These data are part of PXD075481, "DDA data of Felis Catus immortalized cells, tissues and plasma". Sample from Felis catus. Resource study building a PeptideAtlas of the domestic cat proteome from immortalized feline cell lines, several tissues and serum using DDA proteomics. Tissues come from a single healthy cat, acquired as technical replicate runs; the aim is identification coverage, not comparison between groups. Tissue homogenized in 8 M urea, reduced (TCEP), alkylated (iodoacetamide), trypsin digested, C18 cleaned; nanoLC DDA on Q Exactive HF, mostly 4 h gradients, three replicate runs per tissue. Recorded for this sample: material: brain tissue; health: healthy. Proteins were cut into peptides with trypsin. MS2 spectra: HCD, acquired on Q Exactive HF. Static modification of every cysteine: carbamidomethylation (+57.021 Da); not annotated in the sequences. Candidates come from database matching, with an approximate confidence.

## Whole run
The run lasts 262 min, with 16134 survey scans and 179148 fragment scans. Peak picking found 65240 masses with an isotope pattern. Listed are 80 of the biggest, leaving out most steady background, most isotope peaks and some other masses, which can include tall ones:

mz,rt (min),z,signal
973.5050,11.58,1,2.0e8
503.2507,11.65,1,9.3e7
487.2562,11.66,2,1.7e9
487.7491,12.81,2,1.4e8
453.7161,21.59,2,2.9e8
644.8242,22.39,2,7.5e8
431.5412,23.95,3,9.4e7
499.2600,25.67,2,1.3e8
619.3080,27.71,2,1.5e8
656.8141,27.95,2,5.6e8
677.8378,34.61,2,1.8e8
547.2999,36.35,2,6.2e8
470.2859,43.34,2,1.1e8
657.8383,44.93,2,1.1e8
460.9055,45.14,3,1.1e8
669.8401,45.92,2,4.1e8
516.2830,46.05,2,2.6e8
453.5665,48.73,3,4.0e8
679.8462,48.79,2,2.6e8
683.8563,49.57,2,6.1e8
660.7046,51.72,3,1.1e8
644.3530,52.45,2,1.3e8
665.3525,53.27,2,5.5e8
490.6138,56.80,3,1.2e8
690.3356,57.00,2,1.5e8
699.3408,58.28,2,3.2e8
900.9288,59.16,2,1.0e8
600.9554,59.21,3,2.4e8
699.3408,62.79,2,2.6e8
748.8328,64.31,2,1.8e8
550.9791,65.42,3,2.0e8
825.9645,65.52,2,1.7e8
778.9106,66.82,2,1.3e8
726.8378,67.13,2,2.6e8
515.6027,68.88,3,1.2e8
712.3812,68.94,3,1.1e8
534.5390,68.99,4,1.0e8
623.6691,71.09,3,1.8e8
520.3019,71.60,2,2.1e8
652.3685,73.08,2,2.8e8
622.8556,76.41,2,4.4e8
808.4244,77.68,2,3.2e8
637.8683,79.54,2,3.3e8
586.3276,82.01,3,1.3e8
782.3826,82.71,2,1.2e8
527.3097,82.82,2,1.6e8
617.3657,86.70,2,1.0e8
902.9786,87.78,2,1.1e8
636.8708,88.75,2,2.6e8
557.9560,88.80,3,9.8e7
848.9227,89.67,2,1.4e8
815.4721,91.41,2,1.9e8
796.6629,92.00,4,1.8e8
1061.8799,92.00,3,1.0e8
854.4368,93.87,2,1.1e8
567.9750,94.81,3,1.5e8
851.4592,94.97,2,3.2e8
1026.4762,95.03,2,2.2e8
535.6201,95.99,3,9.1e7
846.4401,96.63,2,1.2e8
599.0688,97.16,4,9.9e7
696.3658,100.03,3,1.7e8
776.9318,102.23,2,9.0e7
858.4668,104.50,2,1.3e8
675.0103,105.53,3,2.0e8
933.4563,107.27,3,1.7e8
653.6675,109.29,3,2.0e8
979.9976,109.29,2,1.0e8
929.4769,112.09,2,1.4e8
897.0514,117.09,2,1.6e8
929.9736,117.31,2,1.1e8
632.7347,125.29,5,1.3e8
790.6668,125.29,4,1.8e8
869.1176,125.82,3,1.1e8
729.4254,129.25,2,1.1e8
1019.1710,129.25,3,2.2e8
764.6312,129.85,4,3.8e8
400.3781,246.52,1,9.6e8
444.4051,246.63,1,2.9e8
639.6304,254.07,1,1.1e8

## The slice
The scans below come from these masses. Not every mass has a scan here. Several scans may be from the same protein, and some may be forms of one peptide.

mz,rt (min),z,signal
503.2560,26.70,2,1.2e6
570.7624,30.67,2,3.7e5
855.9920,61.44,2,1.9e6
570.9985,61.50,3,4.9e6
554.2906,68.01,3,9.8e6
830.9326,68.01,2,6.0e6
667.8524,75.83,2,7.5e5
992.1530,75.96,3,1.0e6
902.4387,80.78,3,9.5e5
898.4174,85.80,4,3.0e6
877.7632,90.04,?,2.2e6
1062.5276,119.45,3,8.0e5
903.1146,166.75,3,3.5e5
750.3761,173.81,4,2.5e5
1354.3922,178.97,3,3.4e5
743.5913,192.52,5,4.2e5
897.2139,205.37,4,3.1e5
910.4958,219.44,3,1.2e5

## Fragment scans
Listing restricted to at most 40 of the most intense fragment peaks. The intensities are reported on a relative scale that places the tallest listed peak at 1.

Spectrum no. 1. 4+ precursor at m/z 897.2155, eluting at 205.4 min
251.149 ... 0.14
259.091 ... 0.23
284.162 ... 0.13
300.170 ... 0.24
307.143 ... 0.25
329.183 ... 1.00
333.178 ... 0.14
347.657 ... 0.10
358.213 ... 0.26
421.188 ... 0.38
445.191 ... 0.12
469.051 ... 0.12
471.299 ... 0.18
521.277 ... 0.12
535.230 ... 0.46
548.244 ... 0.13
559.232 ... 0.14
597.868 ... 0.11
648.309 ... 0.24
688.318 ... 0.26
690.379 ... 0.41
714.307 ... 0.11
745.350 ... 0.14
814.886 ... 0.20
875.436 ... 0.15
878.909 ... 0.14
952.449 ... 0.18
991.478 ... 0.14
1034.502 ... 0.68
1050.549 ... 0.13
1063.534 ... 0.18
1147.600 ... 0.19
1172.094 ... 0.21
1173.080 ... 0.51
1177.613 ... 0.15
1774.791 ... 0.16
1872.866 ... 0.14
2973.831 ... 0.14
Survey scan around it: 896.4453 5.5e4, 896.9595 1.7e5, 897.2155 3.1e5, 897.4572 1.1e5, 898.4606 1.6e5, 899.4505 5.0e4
Peak identities:
* 329.183 = b3
* 1034.502 = y8
* 535.230 = y4
* 421.188 = y3
* 358.213 = internal PFI
* 307.143 = y2
* 300.170 = internal LW
* 648.309 = y5
* 259.091 = internal EE
* 1172.094 = y19^2
* 1147.600 = y9
* 471.299 = internal PFIL
* 1872.866 = y15
* 878.909 = y14-NH3^2
* 251.149 = internal HL
* 445.191 = internal SVEE
Leading candidate: TNIINSVEELKPFILVNDMEHLWSLLNNCK selected as M+2 (0.60) or TNIIN(+0.98)SVEELKPFILVNDMEHLWSLLNNCK selected as M+1 (0.20) or TNIINSVEELKPFILVN(+0.98)DMEHLWSLLNNCK selected as M+1 (0.10)
Deamidation and a 13C precursor both add about 1 Da.
Protein: Sugar phosphate phosphatase (ARMT1, A0ABI7Y3S6)

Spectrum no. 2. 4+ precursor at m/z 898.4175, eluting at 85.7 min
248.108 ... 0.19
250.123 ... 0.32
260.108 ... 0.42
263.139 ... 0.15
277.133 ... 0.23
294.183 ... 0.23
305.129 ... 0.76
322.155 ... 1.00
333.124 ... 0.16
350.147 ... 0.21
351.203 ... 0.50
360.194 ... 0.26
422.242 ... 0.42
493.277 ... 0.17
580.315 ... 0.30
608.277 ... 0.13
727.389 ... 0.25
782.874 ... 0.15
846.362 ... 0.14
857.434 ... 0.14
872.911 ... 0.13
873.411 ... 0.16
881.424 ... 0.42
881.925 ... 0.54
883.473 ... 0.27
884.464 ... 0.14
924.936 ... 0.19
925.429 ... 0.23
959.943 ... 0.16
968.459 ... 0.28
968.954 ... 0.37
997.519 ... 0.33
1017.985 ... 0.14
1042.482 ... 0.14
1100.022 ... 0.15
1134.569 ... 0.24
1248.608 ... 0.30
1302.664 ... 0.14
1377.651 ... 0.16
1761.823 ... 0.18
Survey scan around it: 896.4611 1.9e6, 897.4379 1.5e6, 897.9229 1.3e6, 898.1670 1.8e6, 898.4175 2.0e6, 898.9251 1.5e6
Peak identities:
* 322.155 = a2
* 881.925 = y16^2 iso1
* 351.203 = y3
* 881.424 = y16^2
* 422.242 = y4
* 968.954 = y18^2 iso1
* 997.519 = y10
* 580.315 = y6
* 1248.608 = y12
* 968.459 = y18^2
* 883.473 = y9
* 360.194 = internal PVY
* 727.389 = y7
* 1134.569 = y11
* 294.183 = y2
* 350.147 = b2
* 924.936 = y17^2
* 1761.823 = y16
* 493.277 = y5
* 1377.651 = y13
* 959.943 = y18-NH3^2
* 873.411 = y16-NH3^2 iso1
* 263.139 = internal VY
* 1017.985 = y19^2
* 872.911 = y16-NH3^2
Leading candidate: WYN(+0.98)GTNNKDTPVYVSSPTWENHNGVFSAAGFK selected as M+2 (0.60) or WYNGTN(+0.98)NKDTPVYVSSPTWENHNGVFSAAGFK selected as M+2 (0.10) or WYNGTNN(+0.98)KDTPVYVSSPTWENHNGVFSAAGFK selected as M+2 (0.10) or WYNGTNNKDTPVYVSSPTWENHNGVFSAAGFK selected as M+3 (0.10)
Deamidation and a 13C precursor both add about 1 Da.
Protein: Aspartate aminotransferase (GOT1, A0ABI7YEG4)

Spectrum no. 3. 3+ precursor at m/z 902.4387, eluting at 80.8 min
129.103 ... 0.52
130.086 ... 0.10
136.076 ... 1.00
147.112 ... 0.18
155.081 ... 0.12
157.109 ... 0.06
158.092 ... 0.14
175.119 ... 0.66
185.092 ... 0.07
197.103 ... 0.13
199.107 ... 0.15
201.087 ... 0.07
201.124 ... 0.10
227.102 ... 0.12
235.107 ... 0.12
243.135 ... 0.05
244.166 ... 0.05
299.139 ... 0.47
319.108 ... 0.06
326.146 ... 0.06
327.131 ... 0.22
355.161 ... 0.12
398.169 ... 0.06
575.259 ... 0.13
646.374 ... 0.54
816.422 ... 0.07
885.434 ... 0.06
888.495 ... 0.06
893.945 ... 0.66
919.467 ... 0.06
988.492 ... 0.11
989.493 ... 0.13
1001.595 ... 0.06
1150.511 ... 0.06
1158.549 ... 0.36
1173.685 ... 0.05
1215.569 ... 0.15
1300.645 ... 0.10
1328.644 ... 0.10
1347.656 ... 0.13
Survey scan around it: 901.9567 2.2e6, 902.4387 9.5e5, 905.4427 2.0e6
Peak identities:
* 136.076 = Y immonium
* 646.374 = y5
* 129.103 = y1-H2O
* 299.139 = a2
* 327.131 = b2
* 147.112 = y1
* 355.161 = internal PEQ
* 130.086 = y1-NH3
* 319.108 = internal CAS
* 1001.595 = y8
* 398.169 = b3
* 888.495 = y7
* 1173.685 = y10
Leading candidate: YYAEMCASPEQSDTALLEEELKK (0.90)
Protein: Phosphoglucomutase 2 like 1 (PGM2L1, A0ABI7YCV8)

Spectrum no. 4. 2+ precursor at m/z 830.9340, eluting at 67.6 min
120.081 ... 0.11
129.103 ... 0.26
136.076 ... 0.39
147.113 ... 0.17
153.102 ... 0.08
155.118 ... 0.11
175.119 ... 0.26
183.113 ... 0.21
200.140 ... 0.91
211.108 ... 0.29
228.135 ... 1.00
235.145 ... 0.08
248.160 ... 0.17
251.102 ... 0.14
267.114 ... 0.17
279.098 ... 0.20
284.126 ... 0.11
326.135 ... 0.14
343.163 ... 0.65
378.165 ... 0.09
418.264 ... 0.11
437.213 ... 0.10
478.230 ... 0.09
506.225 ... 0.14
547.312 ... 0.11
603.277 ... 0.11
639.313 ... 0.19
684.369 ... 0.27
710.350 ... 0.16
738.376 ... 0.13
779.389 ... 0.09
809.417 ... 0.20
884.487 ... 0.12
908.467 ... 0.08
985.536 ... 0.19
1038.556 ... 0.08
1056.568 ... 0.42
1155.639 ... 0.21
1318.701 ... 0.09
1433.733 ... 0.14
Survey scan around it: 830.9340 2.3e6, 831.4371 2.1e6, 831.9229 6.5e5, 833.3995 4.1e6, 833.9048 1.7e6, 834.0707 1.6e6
Peak identities:
* 228.135 = b2
* 200.140 = a2
* 343.163 = b3
* 1056.568 = y10
* 136.076 = Y immonium
* 211.108 = b2-NH3
* 684.369 = y6
* 129.103 = y1-H2O
* 1155.639 = y11
* 279.098 = internal DY
* 985.536 = y9
* 248.160 = y2
* 147.113 = y1
* 326.135 = b3-NH3
* 1433.733 = y13
* 506.225 = b4
* 251.102 = internal DY-CO
* 884.487 = y8
* 418.264 = y4
* 547.312 = y5
* 437.213 = internal HEAV
* 378.165 = internal DYV
* 1318.701 = y12
* 478.230 = a4
* 1038.556 = y10-H2O
Leading candidate: NLDYVATSIHEAVTK (0.99)
Protein: Aspartate aminotransferase (GOT1, A0ABI7YEG4)

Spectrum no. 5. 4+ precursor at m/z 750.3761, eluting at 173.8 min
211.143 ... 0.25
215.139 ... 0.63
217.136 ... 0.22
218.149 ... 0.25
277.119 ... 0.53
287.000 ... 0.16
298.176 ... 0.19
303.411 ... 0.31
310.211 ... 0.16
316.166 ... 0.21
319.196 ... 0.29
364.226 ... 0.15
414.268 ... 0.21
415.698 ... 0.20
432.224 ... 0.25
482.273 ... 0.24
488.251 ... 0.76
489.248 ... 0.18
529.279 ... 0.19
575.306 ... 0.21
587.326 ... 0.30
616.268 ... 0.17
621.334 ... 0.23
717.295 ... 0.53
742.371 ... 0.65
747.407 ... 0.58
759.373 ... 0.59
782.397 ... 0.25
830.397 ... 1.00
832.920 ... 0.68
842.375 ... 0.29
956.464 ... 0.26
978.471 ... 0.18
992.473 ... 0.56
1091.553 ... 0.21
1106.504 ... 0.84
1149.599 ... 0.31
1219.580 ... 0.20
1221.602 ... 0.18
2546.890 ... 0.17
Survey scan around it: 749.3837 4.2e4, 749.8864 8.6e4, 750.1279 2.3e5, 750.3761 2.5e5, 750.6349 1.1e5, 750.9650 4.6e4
Peak identities: no ion series assigned
Leading candidate: not identified

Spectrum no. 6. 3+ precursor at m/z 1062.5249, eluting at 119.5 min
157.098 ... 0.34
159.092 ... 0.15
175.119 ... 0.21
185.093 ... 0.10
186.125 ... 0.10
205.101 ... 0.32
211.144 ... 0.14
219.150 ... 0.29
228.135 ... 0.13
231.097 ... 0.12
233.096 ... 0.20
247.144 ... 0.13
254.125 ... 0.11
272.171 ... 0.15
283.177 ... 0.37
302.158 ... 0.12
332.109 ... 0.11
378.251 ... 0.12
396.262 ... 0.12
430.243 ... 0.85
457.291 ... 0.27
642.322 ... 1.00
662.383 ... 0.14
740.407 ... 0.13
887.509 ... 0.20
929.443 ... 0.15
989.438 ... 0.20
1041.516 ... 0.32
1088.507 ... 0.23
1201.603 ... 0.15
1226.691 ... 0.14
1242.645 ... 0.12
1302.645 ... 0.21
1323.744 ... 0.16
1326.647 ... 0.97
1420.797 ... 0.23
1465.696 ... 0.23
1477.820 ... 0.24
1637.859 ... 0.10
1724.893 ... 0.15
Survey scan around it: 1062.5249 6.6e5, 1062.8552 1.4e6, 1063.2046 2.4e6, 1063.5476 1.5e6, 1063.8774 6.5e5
Peak identities:
* 219.150 = a2
* 457.291 = y4
* 175.119 = y1
* 272.171 = y2
* 929.443 = y8
* 159.092 = W immonium
* 247.144 = b2
* 1242.645 = y11
Leading candidate: FVDTDIWNQYLEYQQSLINENDGKPR (0.60)
Protein: Sugar phosphate phosphatase (ARMT1, A0ABI7Y3S6), if the peptide is right
Probable co-eluting peptide: NRPTSIAWDGLDPGKLYTLVMTDPDAPSR/3 at m/z 1062.86, with y4 430.243, y6 642.322, b7 740.407, y9 989.438, b9 1041.516, y10 1088.507, y12 1302.645, b12 1326.647, y13 1465.696

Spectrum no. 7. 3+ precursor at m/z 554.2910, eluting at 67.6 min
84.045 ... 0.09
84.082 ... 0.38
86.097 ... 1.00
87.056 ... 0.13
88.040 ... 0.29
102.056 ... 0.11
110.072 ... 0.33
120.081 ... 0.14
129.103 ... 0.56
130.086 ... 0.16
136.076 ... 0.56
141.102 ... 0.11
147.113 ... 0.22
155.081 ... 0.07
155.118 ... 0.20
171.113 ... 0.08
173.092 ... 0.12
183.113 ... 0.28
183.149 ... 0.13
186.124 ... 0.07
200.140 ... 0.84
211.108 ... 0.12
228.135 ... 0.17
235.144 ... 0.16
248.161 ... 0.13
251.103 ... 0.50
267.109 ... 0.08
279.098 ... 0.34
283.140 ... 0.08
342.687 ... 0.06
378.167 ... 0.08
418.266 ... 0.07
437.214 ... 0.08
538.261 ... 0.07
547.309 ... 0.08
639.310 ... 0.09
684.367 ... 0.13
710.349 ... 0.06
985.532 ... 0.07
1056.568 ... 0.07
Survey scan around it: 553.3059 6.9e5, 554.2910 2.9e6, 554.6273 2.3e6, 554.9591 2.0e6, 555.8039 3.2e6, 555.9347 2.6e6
Same neutral mass as scan 4, in a different charge state and at about the same time. The peaks in common include that scan's b2, y1, y2, y4, y5, y6, y9 and y10.
Peak identities:
* 86.097 = L/I immonium
* 200.140 = a2
* 129.103 = y1-H2O
* 136.076 = Y immonium
* 251.103 = internal DY-CO
* 84.082 = K-NH3 immonium
* 279.098 = internal DY
* 110.072 = H immonium
* 88.040 = D immonium
* 147.113 = y1
* 228.135 = b2
* 130.086 = y1-NH3
* 684.367 = y6
* 248.161 = y2
* 87.056 = a1
* 211.108 = b2-NH3
* 173.092 = internal AT
* 102.056 = E immonium
* 84.045 = E-H2O immonium
* 267.109 = internal HE
* 378.167 = internal DYV
* 171.113 = internal VA
* 437.214 = internal HEAV
* 547.309 = y5
* 418.266 = y4
* 1056.568 = y10
* 155.081 = internal AT-H2O
* 985.532 = y9
* 342.687 = y6^2
Leading candidate: NLDYVATSIHEAVTK (0.99)
Protein: Aspartate aminotransferase (GOT1, A0ABI7YEG4)

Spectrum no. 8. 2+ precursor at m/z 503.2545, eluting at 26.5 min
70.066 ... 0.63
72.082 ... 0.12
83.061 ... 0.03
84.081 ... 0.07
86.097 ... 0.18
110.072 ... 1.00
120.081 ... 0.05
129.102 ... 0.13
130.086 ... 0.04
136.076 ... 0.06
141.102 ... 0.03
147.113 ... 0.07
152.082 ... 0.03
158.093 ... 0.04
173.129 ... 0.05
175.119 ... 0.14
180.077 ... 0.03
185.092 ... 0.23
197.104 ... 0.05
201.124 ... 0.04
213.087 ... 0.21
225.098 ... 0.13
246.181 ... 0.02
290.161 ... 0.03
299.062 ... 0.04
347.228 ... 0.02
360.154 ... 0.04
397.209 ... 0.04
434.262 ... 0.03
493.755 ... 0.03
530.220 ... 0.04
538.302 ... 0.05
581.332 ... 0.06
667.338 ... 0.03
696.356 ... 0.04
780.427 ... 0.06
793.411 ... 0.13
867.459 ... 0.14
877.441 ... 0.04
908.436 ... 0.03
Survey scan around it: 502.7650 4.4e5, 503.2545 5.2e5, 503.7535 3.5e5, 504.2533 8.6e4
Peak identities:
* 70.066 = P immonium
* 185.092 = a2
* 213.087 = b2
* 129.102 = y1-H2O
* 793.411 = y7
* 72.082 = V immonium
* 84.081 = K-NH3 immonium
* 147.113 = y1
* 581.332 = y5
* 120.081 = F immonium
* 173.129 = internal TV-CO
* 201.124 = internal TV
* 130.086 = y1-NH3
* 360.154 = internal PDF
* 696.356 = y6
* 397.209 = y7^2
* 434.262 = y4
* 908.436 = y8
* 246.181 = y2
* 347.228 = y3
Leading candidate: PDPDFSTVK (0.99)
Protein: Phosphoglucomutase 2 like 1 (PGM2L1, A0ABI7YCV8)

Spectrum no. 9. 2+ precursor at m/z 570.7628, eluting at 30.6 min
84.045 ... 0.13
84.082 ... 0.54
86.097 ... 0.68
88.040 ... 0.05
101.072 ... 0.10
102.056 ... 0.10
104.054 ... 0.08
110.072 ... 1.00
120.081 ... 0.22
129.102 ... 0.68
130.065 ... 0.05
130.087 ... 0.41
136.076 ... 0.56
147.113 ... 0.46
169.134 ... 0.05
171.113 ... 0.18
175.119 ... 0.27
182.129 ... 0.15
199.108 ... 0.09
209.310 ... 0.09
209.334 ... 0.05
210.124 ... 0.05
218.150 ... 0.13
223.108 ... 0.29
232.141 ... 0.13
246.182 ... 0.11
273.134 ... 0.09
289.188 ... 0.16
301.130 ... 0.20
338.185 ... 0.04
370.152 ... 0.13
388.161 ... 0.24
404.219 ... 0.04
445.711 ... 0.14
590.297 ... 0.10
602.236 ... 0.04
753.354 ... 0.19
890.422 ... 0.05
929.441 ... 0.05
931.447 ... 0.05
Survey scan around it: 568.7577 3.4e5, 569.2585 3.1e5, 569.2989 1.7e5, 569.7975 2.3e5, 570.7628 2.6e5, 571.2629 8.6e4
Peak identities:
* 110.072 = H immonium
* 129.102 = y1-H2O
* 136.076 = Y immonium
* 84.082 = K-NH3 immonium
* 147.113 = y1
* 130.087 = y1-NH3
* 223.108 = a2
* 388.161 = b3
* 301.130 = internal YH
* 753.354 = y6
* 289.188 = y3
* 445.711 = y7^2
* 218.150 = y2
* 370.152 = b3-H2O
* 590.297 = y5
* 273.134 = internal YH-CO
* 890.422 = y7
* 88.040 = D immonium
* 602.236 = internal HYWD
* 404.219 = y4
Leading candidate: SYHYWDAAK (0.99)
Protein: Aspartate aminotransferase (GOT1, A0ABI7YEG4)

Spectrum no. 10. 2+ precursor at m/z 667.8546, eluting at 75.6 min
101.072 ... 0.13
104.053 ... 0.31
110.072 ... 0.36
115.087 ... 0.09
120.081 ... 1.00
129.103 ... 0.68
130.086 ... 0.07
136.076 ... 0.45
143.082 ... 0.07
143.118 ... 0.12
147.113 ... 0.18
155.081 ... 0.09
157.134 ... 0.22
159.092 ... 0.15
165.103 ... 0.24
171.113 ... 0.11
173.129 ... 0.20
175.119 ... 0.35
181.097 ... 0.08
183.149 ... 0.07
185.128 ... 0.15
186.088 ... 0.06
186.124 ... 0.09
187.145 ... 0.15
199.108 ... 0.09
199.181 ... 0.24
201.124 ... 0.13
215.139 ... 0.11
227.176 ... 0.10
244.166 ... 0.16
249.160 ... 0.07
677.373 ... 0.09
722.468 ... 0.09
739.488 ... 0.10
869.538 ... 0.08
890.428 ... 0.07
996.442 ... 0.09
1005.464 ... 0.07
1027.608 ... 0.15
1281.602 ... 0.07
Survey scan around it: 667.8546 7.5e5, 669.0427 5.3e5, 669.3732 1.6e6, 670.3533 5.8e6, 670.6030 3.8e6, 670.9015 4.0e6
Peak identities:
* 120.081 = F immonium
* 110.072 = H immonium
* 175.119 = y1
* 1027.608 = y9
* 722.468 = y6
* 869.538 = y7
Leading candidate: FCGTFAILHIR (0.90)
Protein: Phosphoglucomutase 2 like 1 (PGM2L1, A0ABI7YCV8)

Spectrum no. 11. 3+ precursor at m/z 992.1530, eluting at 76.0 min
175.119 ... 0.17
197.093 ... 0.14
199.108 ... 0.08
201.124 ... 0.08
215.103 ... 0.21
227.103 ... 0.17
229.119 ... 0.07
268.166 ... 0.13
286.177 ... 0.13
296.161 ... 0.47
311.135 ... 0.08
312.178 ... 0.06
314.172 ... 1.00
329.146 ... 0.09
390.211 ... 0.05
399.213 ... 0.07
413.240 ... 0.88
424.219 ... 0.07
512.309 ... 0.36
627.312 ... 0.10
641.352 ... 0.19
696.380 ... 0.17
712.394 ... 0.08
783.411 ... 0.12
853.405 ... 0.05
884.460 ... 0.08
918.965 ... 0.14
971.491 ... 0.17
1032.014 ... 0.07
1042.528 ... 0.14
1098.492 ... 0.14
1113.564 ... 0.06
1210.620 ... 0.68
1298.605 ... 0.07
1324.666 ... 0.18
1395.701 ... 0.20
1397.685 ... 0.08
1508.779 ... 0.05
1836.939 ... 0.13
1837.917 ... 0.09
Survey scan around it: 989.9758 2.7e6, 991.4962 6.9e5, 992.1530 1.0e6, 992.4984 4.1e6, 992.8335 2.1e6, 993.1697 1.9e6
Peak identities:
* 314.172 = b3
* 413.240 = b4
* 1210.620 = y12
* 296.161 = b3-H2O
* 512.309 = b5
* 215.103 = b2
* 1395.701 = y14
* 641.352 = b6
* 1324.666 = y13
* 971.491 = y9
* 227.103 = internal EP
* 175.119 = y1
* 696.380 = y6
* 1042.528 = y10
* 197.093 = b2-H2O
* 918.965 = y19^2
* 1836.939 = y19
* 286.177 = a3
* 329.146 = internal PSGS
* 884.460 = y8
* 201.124 = internal TV
* 712.394 = b7
* 199.108 = internal EP-CO
* 1032.014 = y21^2
* 399.213 = y3
* 229.119 = internal VE
* 312.178 = y2
* 1113.564 = y11
* 1508.779 = y15
Leading candidate: (+42.01)-ATVVVEAAEPEPSGSIANPAASTSPSLSHR (0.99)
Protein: Microtubule associated protein 1B (MAP1B, A0ABI7Y8G7)

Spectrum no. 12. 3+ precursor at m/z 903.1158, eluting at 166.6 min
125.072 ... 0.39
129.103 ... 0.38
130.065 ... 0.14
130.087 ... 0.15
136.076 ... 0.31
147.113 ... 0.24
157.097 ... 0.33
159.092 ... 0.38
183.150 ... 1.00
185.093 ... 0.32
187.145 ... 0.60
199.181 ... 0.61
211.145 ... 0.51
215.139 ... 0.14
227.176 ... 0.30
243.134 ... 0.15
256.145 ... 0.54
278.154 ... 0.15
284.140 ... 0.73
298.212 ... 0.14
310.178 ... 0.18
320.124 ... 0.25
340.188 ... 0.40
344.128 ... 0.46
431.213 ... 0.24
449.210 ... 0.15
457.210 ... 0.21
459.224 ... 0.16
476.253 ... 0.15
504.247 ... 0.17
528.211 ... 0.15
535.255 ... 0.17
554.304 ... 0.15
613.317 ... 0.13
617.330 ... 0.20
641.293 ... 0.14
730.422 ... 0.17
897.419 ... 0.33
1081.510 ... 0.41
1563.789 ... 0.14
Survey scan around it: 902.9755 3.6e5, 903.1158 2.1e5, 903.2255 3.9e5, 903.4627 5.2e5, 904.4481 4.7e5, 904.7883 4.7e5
Peak identities:
* 187.145 = a2
* 129.103 = y1-H2O
* 159.092 = W immonium
* 147.113 = y1
* 535.255 = y4
* 130.087 = y1-NH3
* 278.154 = y2
* 215.139 = b2
Leading candidate: TIPWFVSDTTVHDFNWLIEQMK (0.60)
Protein: Sugar phosphate phosphatase (ARMT1, A0ABI7Y3S6), if the peptide is right

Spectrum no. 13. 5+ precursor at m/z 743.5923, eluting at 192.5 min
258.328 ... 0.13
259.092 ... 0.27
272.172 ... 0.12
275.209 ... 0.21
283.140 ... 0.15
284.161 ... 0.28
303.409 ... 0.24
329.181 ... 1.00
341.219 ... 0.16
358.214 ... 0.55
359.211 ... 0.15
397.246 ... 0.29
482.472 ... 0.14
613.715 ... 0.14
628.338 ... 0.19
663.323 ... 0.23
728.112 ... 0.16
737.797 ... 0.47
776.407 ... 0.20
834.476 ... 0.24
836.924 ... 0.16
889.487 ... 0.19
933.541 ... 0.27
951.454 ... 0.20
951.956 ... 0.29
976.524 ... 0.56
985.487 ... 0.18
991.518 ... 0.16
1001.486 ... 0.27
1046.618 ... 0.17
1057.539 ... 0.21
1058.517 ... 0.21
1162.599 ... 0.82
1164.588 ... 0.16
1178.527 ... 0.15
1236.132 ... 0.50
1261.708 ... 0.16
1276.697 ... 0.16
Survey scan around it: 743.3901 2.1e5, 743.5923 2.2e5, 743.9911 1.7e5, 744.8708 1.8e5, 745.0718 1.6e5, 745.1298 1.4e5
Peak identities:
* 329.181 = b3
* 1162.599 = y9
* 976.524 = y8
* 358.214 = internal PFI
* 1236.132 = y20^2
* 951.956 = y15^2 iso1
* 259.092 = internal EE
* 1001.486 = b9
* 663.323 = y5
* 1057.539 = y17^2
* 275.209 = y2
* 776.407 = y6
* 951.454 = y15^2
* 889.487 = y7
* 836.924 = y13^2
* 341.219 = internal NII
Leading candidate: TNIIN(+0.98)SVEELKPFILVNDMEHLWSLLNNCKK selected as M+1 (0.45) or TNIINSVEELKPFILVNDMEHLWSLLNNCKK selected as M+2 (0.40)
Deamidation and a 13C precursor both add about 1 Da.
Protein: Sugar phosphate phosphatase (ARMT1, A0ABI7Y3S6)

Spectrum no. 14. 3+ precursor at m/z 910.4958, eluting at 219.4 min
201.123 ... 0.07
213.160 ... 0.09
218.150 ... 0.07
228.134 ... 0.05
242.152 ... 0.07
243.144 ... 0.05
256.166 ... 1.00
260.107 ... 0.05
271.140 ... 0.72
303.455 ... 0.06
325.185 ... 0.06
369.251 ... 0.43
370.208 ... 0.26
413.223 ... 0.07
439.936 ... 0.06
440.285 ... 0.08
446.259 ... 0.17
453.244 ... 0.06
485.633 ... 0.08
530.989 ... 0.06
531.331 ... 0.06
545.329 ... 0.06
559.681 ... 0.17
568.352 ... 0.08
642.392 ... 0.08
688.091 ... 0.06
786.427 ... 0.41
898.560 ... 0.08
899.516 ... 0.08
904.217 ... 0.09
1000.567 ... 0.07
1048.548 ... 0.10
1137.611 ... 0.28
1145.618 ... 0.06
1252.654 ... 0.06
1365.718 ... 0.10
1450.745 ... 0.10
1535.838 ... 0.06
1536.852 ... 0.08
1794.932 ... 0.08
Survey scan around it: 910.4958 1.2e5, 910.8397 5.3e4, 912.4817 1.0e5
Peak identities: no ion series assigned
Leading candidate: no reliable match

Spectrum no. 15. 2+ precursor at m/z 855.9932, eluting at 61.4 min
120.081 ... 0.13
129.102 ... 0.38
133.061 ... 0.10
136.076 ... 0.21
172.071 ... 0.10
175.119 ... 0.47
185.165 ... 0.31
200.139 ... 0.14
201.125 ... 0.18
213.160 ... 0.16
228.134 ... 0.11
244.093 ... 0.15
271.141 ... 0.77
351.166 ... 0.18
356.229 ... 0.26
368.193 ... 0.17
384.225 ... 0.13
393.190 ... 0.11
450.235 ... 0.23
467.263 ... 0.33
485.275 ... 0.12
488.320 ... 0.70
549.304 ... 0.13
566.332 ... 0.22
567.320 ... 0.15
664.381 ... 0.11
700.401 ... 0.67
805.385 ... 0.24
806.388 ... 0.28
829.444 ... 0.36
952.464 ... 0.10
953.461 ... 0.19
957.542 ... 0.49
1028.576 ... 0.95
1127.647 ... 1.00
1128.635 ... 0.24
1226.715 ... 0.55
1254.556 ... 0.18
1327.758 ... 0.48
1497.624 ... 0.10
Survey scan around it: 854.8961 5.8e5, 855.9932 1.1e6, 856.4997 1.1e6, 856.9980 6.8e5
Peak identities:
* 1127.647 = y10
* 1028.576 = y9
* 271.141 = b3
* 488.320 = y4
* 700.401 = y6
* 1226.715 = y11
* 957.542 = y8
* 1327.758 = y12
* 175.119 = y1
* 129.102 = a2
* 829.444 = y7
* 467.263 = b5-H2O
* 356.229 = a4
* 566.332 = b6-H2O
* 201.125 = internal TV
* 567.320 = b6-NH3
* 200.139 = internal AK
* 384.225 = b4
* 485.275 = b5
* 228.134 = internal NL
* 664.381 = y12^2
* 172.071 = internal GN
Leading candidate: VGNLTVVAKEPDSILR (0.99)
Protein: Aspartate aminotransferase (GOT1, A0ABI7YEG4)

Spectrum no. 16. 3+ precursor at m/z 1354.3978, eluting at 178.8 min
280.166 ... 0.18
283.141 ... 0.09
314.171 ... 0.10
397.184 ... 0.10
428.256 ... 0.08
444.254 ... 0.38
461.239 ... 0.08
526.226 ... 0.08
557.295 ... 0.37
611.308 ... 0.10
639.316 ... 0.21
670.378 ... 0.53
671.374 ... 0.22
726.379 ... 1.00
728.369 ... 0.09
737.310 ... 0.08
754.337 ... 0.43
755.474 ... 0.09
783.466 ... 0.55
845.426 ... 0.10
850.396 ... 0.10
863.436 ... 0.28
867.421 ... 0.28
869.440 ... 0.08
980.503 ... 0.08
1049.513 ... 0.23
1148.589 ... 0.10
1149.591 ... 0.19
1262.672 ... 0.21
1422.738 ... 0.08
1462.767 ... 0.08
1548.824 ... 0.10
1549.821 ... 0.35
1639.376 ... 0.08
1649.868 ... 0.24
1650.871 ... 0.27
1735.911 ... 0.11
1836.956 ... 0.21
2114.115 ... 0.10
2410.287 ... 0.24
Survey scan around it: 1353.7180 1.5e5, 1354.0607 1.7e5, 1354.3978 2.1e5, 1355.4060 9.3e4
Peak identities:
* 726.379 = y7
* 783.466 = b7
* 670.378 = b6
* 557.295 = b5
* 1549.821 = y14 iso1
* 863.436 = y8
* 1650.871 = b15
* 1049.513 = y9
* 1149.591 = y10 iso1
* 1548.824 = y14
* 611.308 = y6-H2O
* 314.171 = internal AEL
* 845.426 = y8-H2O
* 1148.589 = y10
* 283.141 = internal PAN
* 1422.738 = b13
* 461.239 = internal PISY
Leading candidate: DKAELILPN(+0.98)GQEIDIPISYLTSVSSLIVWHPANPAEK selected as M+2 (0.60) or DKAELILPNGQEIDIPISYLTSVSSLIVWHPANPAEK selected as M+3 (0.25)
Deamidation and a 13C precursor both add about 1 Da.
Protein: Microtubule associated protein 1B (MAP1B, A0ABI7Y8G7)

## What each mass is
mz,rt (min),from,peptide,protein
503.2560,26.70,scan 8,PDPDFSTVK,PGM2L1
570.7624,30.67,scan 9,SYHYWDAAK,GOT1
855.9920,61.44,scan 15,VGNLTVVAKEPDSILR,GOT1
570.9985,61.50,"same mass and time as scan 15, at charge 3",VGNLTVVAKEPDSILR,GOT1
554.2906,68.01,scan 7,NLDYVATSIHEAVTK,GOT1
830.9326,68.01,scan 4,NLDYVATSIHEAVTK,GOT1
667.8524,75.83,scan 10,FCGTFAILHIR,PGM2L1
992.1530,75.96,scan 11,(+42.01)-ATVVVEAAEPEPSGSIANPAASTSPSLSHR,MAP1B
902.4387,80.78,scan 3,YYAEMCASPEQSDTALLEEELKK,PGM2L1
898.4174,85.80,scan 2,WYN(+0.98)GTNNKDTPVYVSSPTWENHNGVFSAAGFK selected as M+2 (uncertain),GOT1
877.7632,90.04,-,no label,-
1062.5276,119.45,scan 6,FVDTDIWNQYLEYQQSLINENDGKPR (uncertain),"ARMT1, if the peptide is right"
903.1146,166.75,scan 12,TIPWFVSDTTVHDFNWLIEQMK (uncertain),"ARMT1, if the peptide is right"
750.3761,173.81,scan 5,no label,-
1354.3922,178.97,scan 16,DKAELILPN(+0.98)GQEIDIPISYLTSVSSLIVWHPANPAEK selected as M+2 (uncertain),MAP1B
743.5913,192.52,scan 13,TNIIN(+0.98)SVEELKPFILVNDMEHLWSLLNNCKK selected as M+1 (uncertain),ARMT1
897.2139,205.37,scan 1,TNIINSVEELKPFILVNDMEHLWSLLNNCK selected as M+2 (uncertain),ARMT1
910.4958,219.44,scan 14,no label,-

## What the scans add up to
- Scans 1 and 13: 2 peptides of Sugar phosphate phosphatase (ARMT1, A0ABI7Y3S6). These scans cover residues 209-239 of its 442 residues. Scans 6 and 12 may belong here too.
- Scans 2, 4, 7, 9 and 15: 4 peptides of Aspartate aminotransferase (GOT1, A0ABI7YEG4). These scans cover residues 123-154, 158-166, 268-283 and 397-411 of its 413 residues.
- Scans 3, 8 and 10: 3 peptides of Phosphoglucomutase 2 like 1 (PGM2L1, A0ABI7YCV8). These scans cover residues 329-337, 554-564 and 613-635 of its 657 residues.
- Scans 11 and 16: 2 peptides of Microtubule associated protein 1B (MAP1B, A0ABI7Y8G7). These scans cover residues 2-31 and 447-483 of its 2471 residues.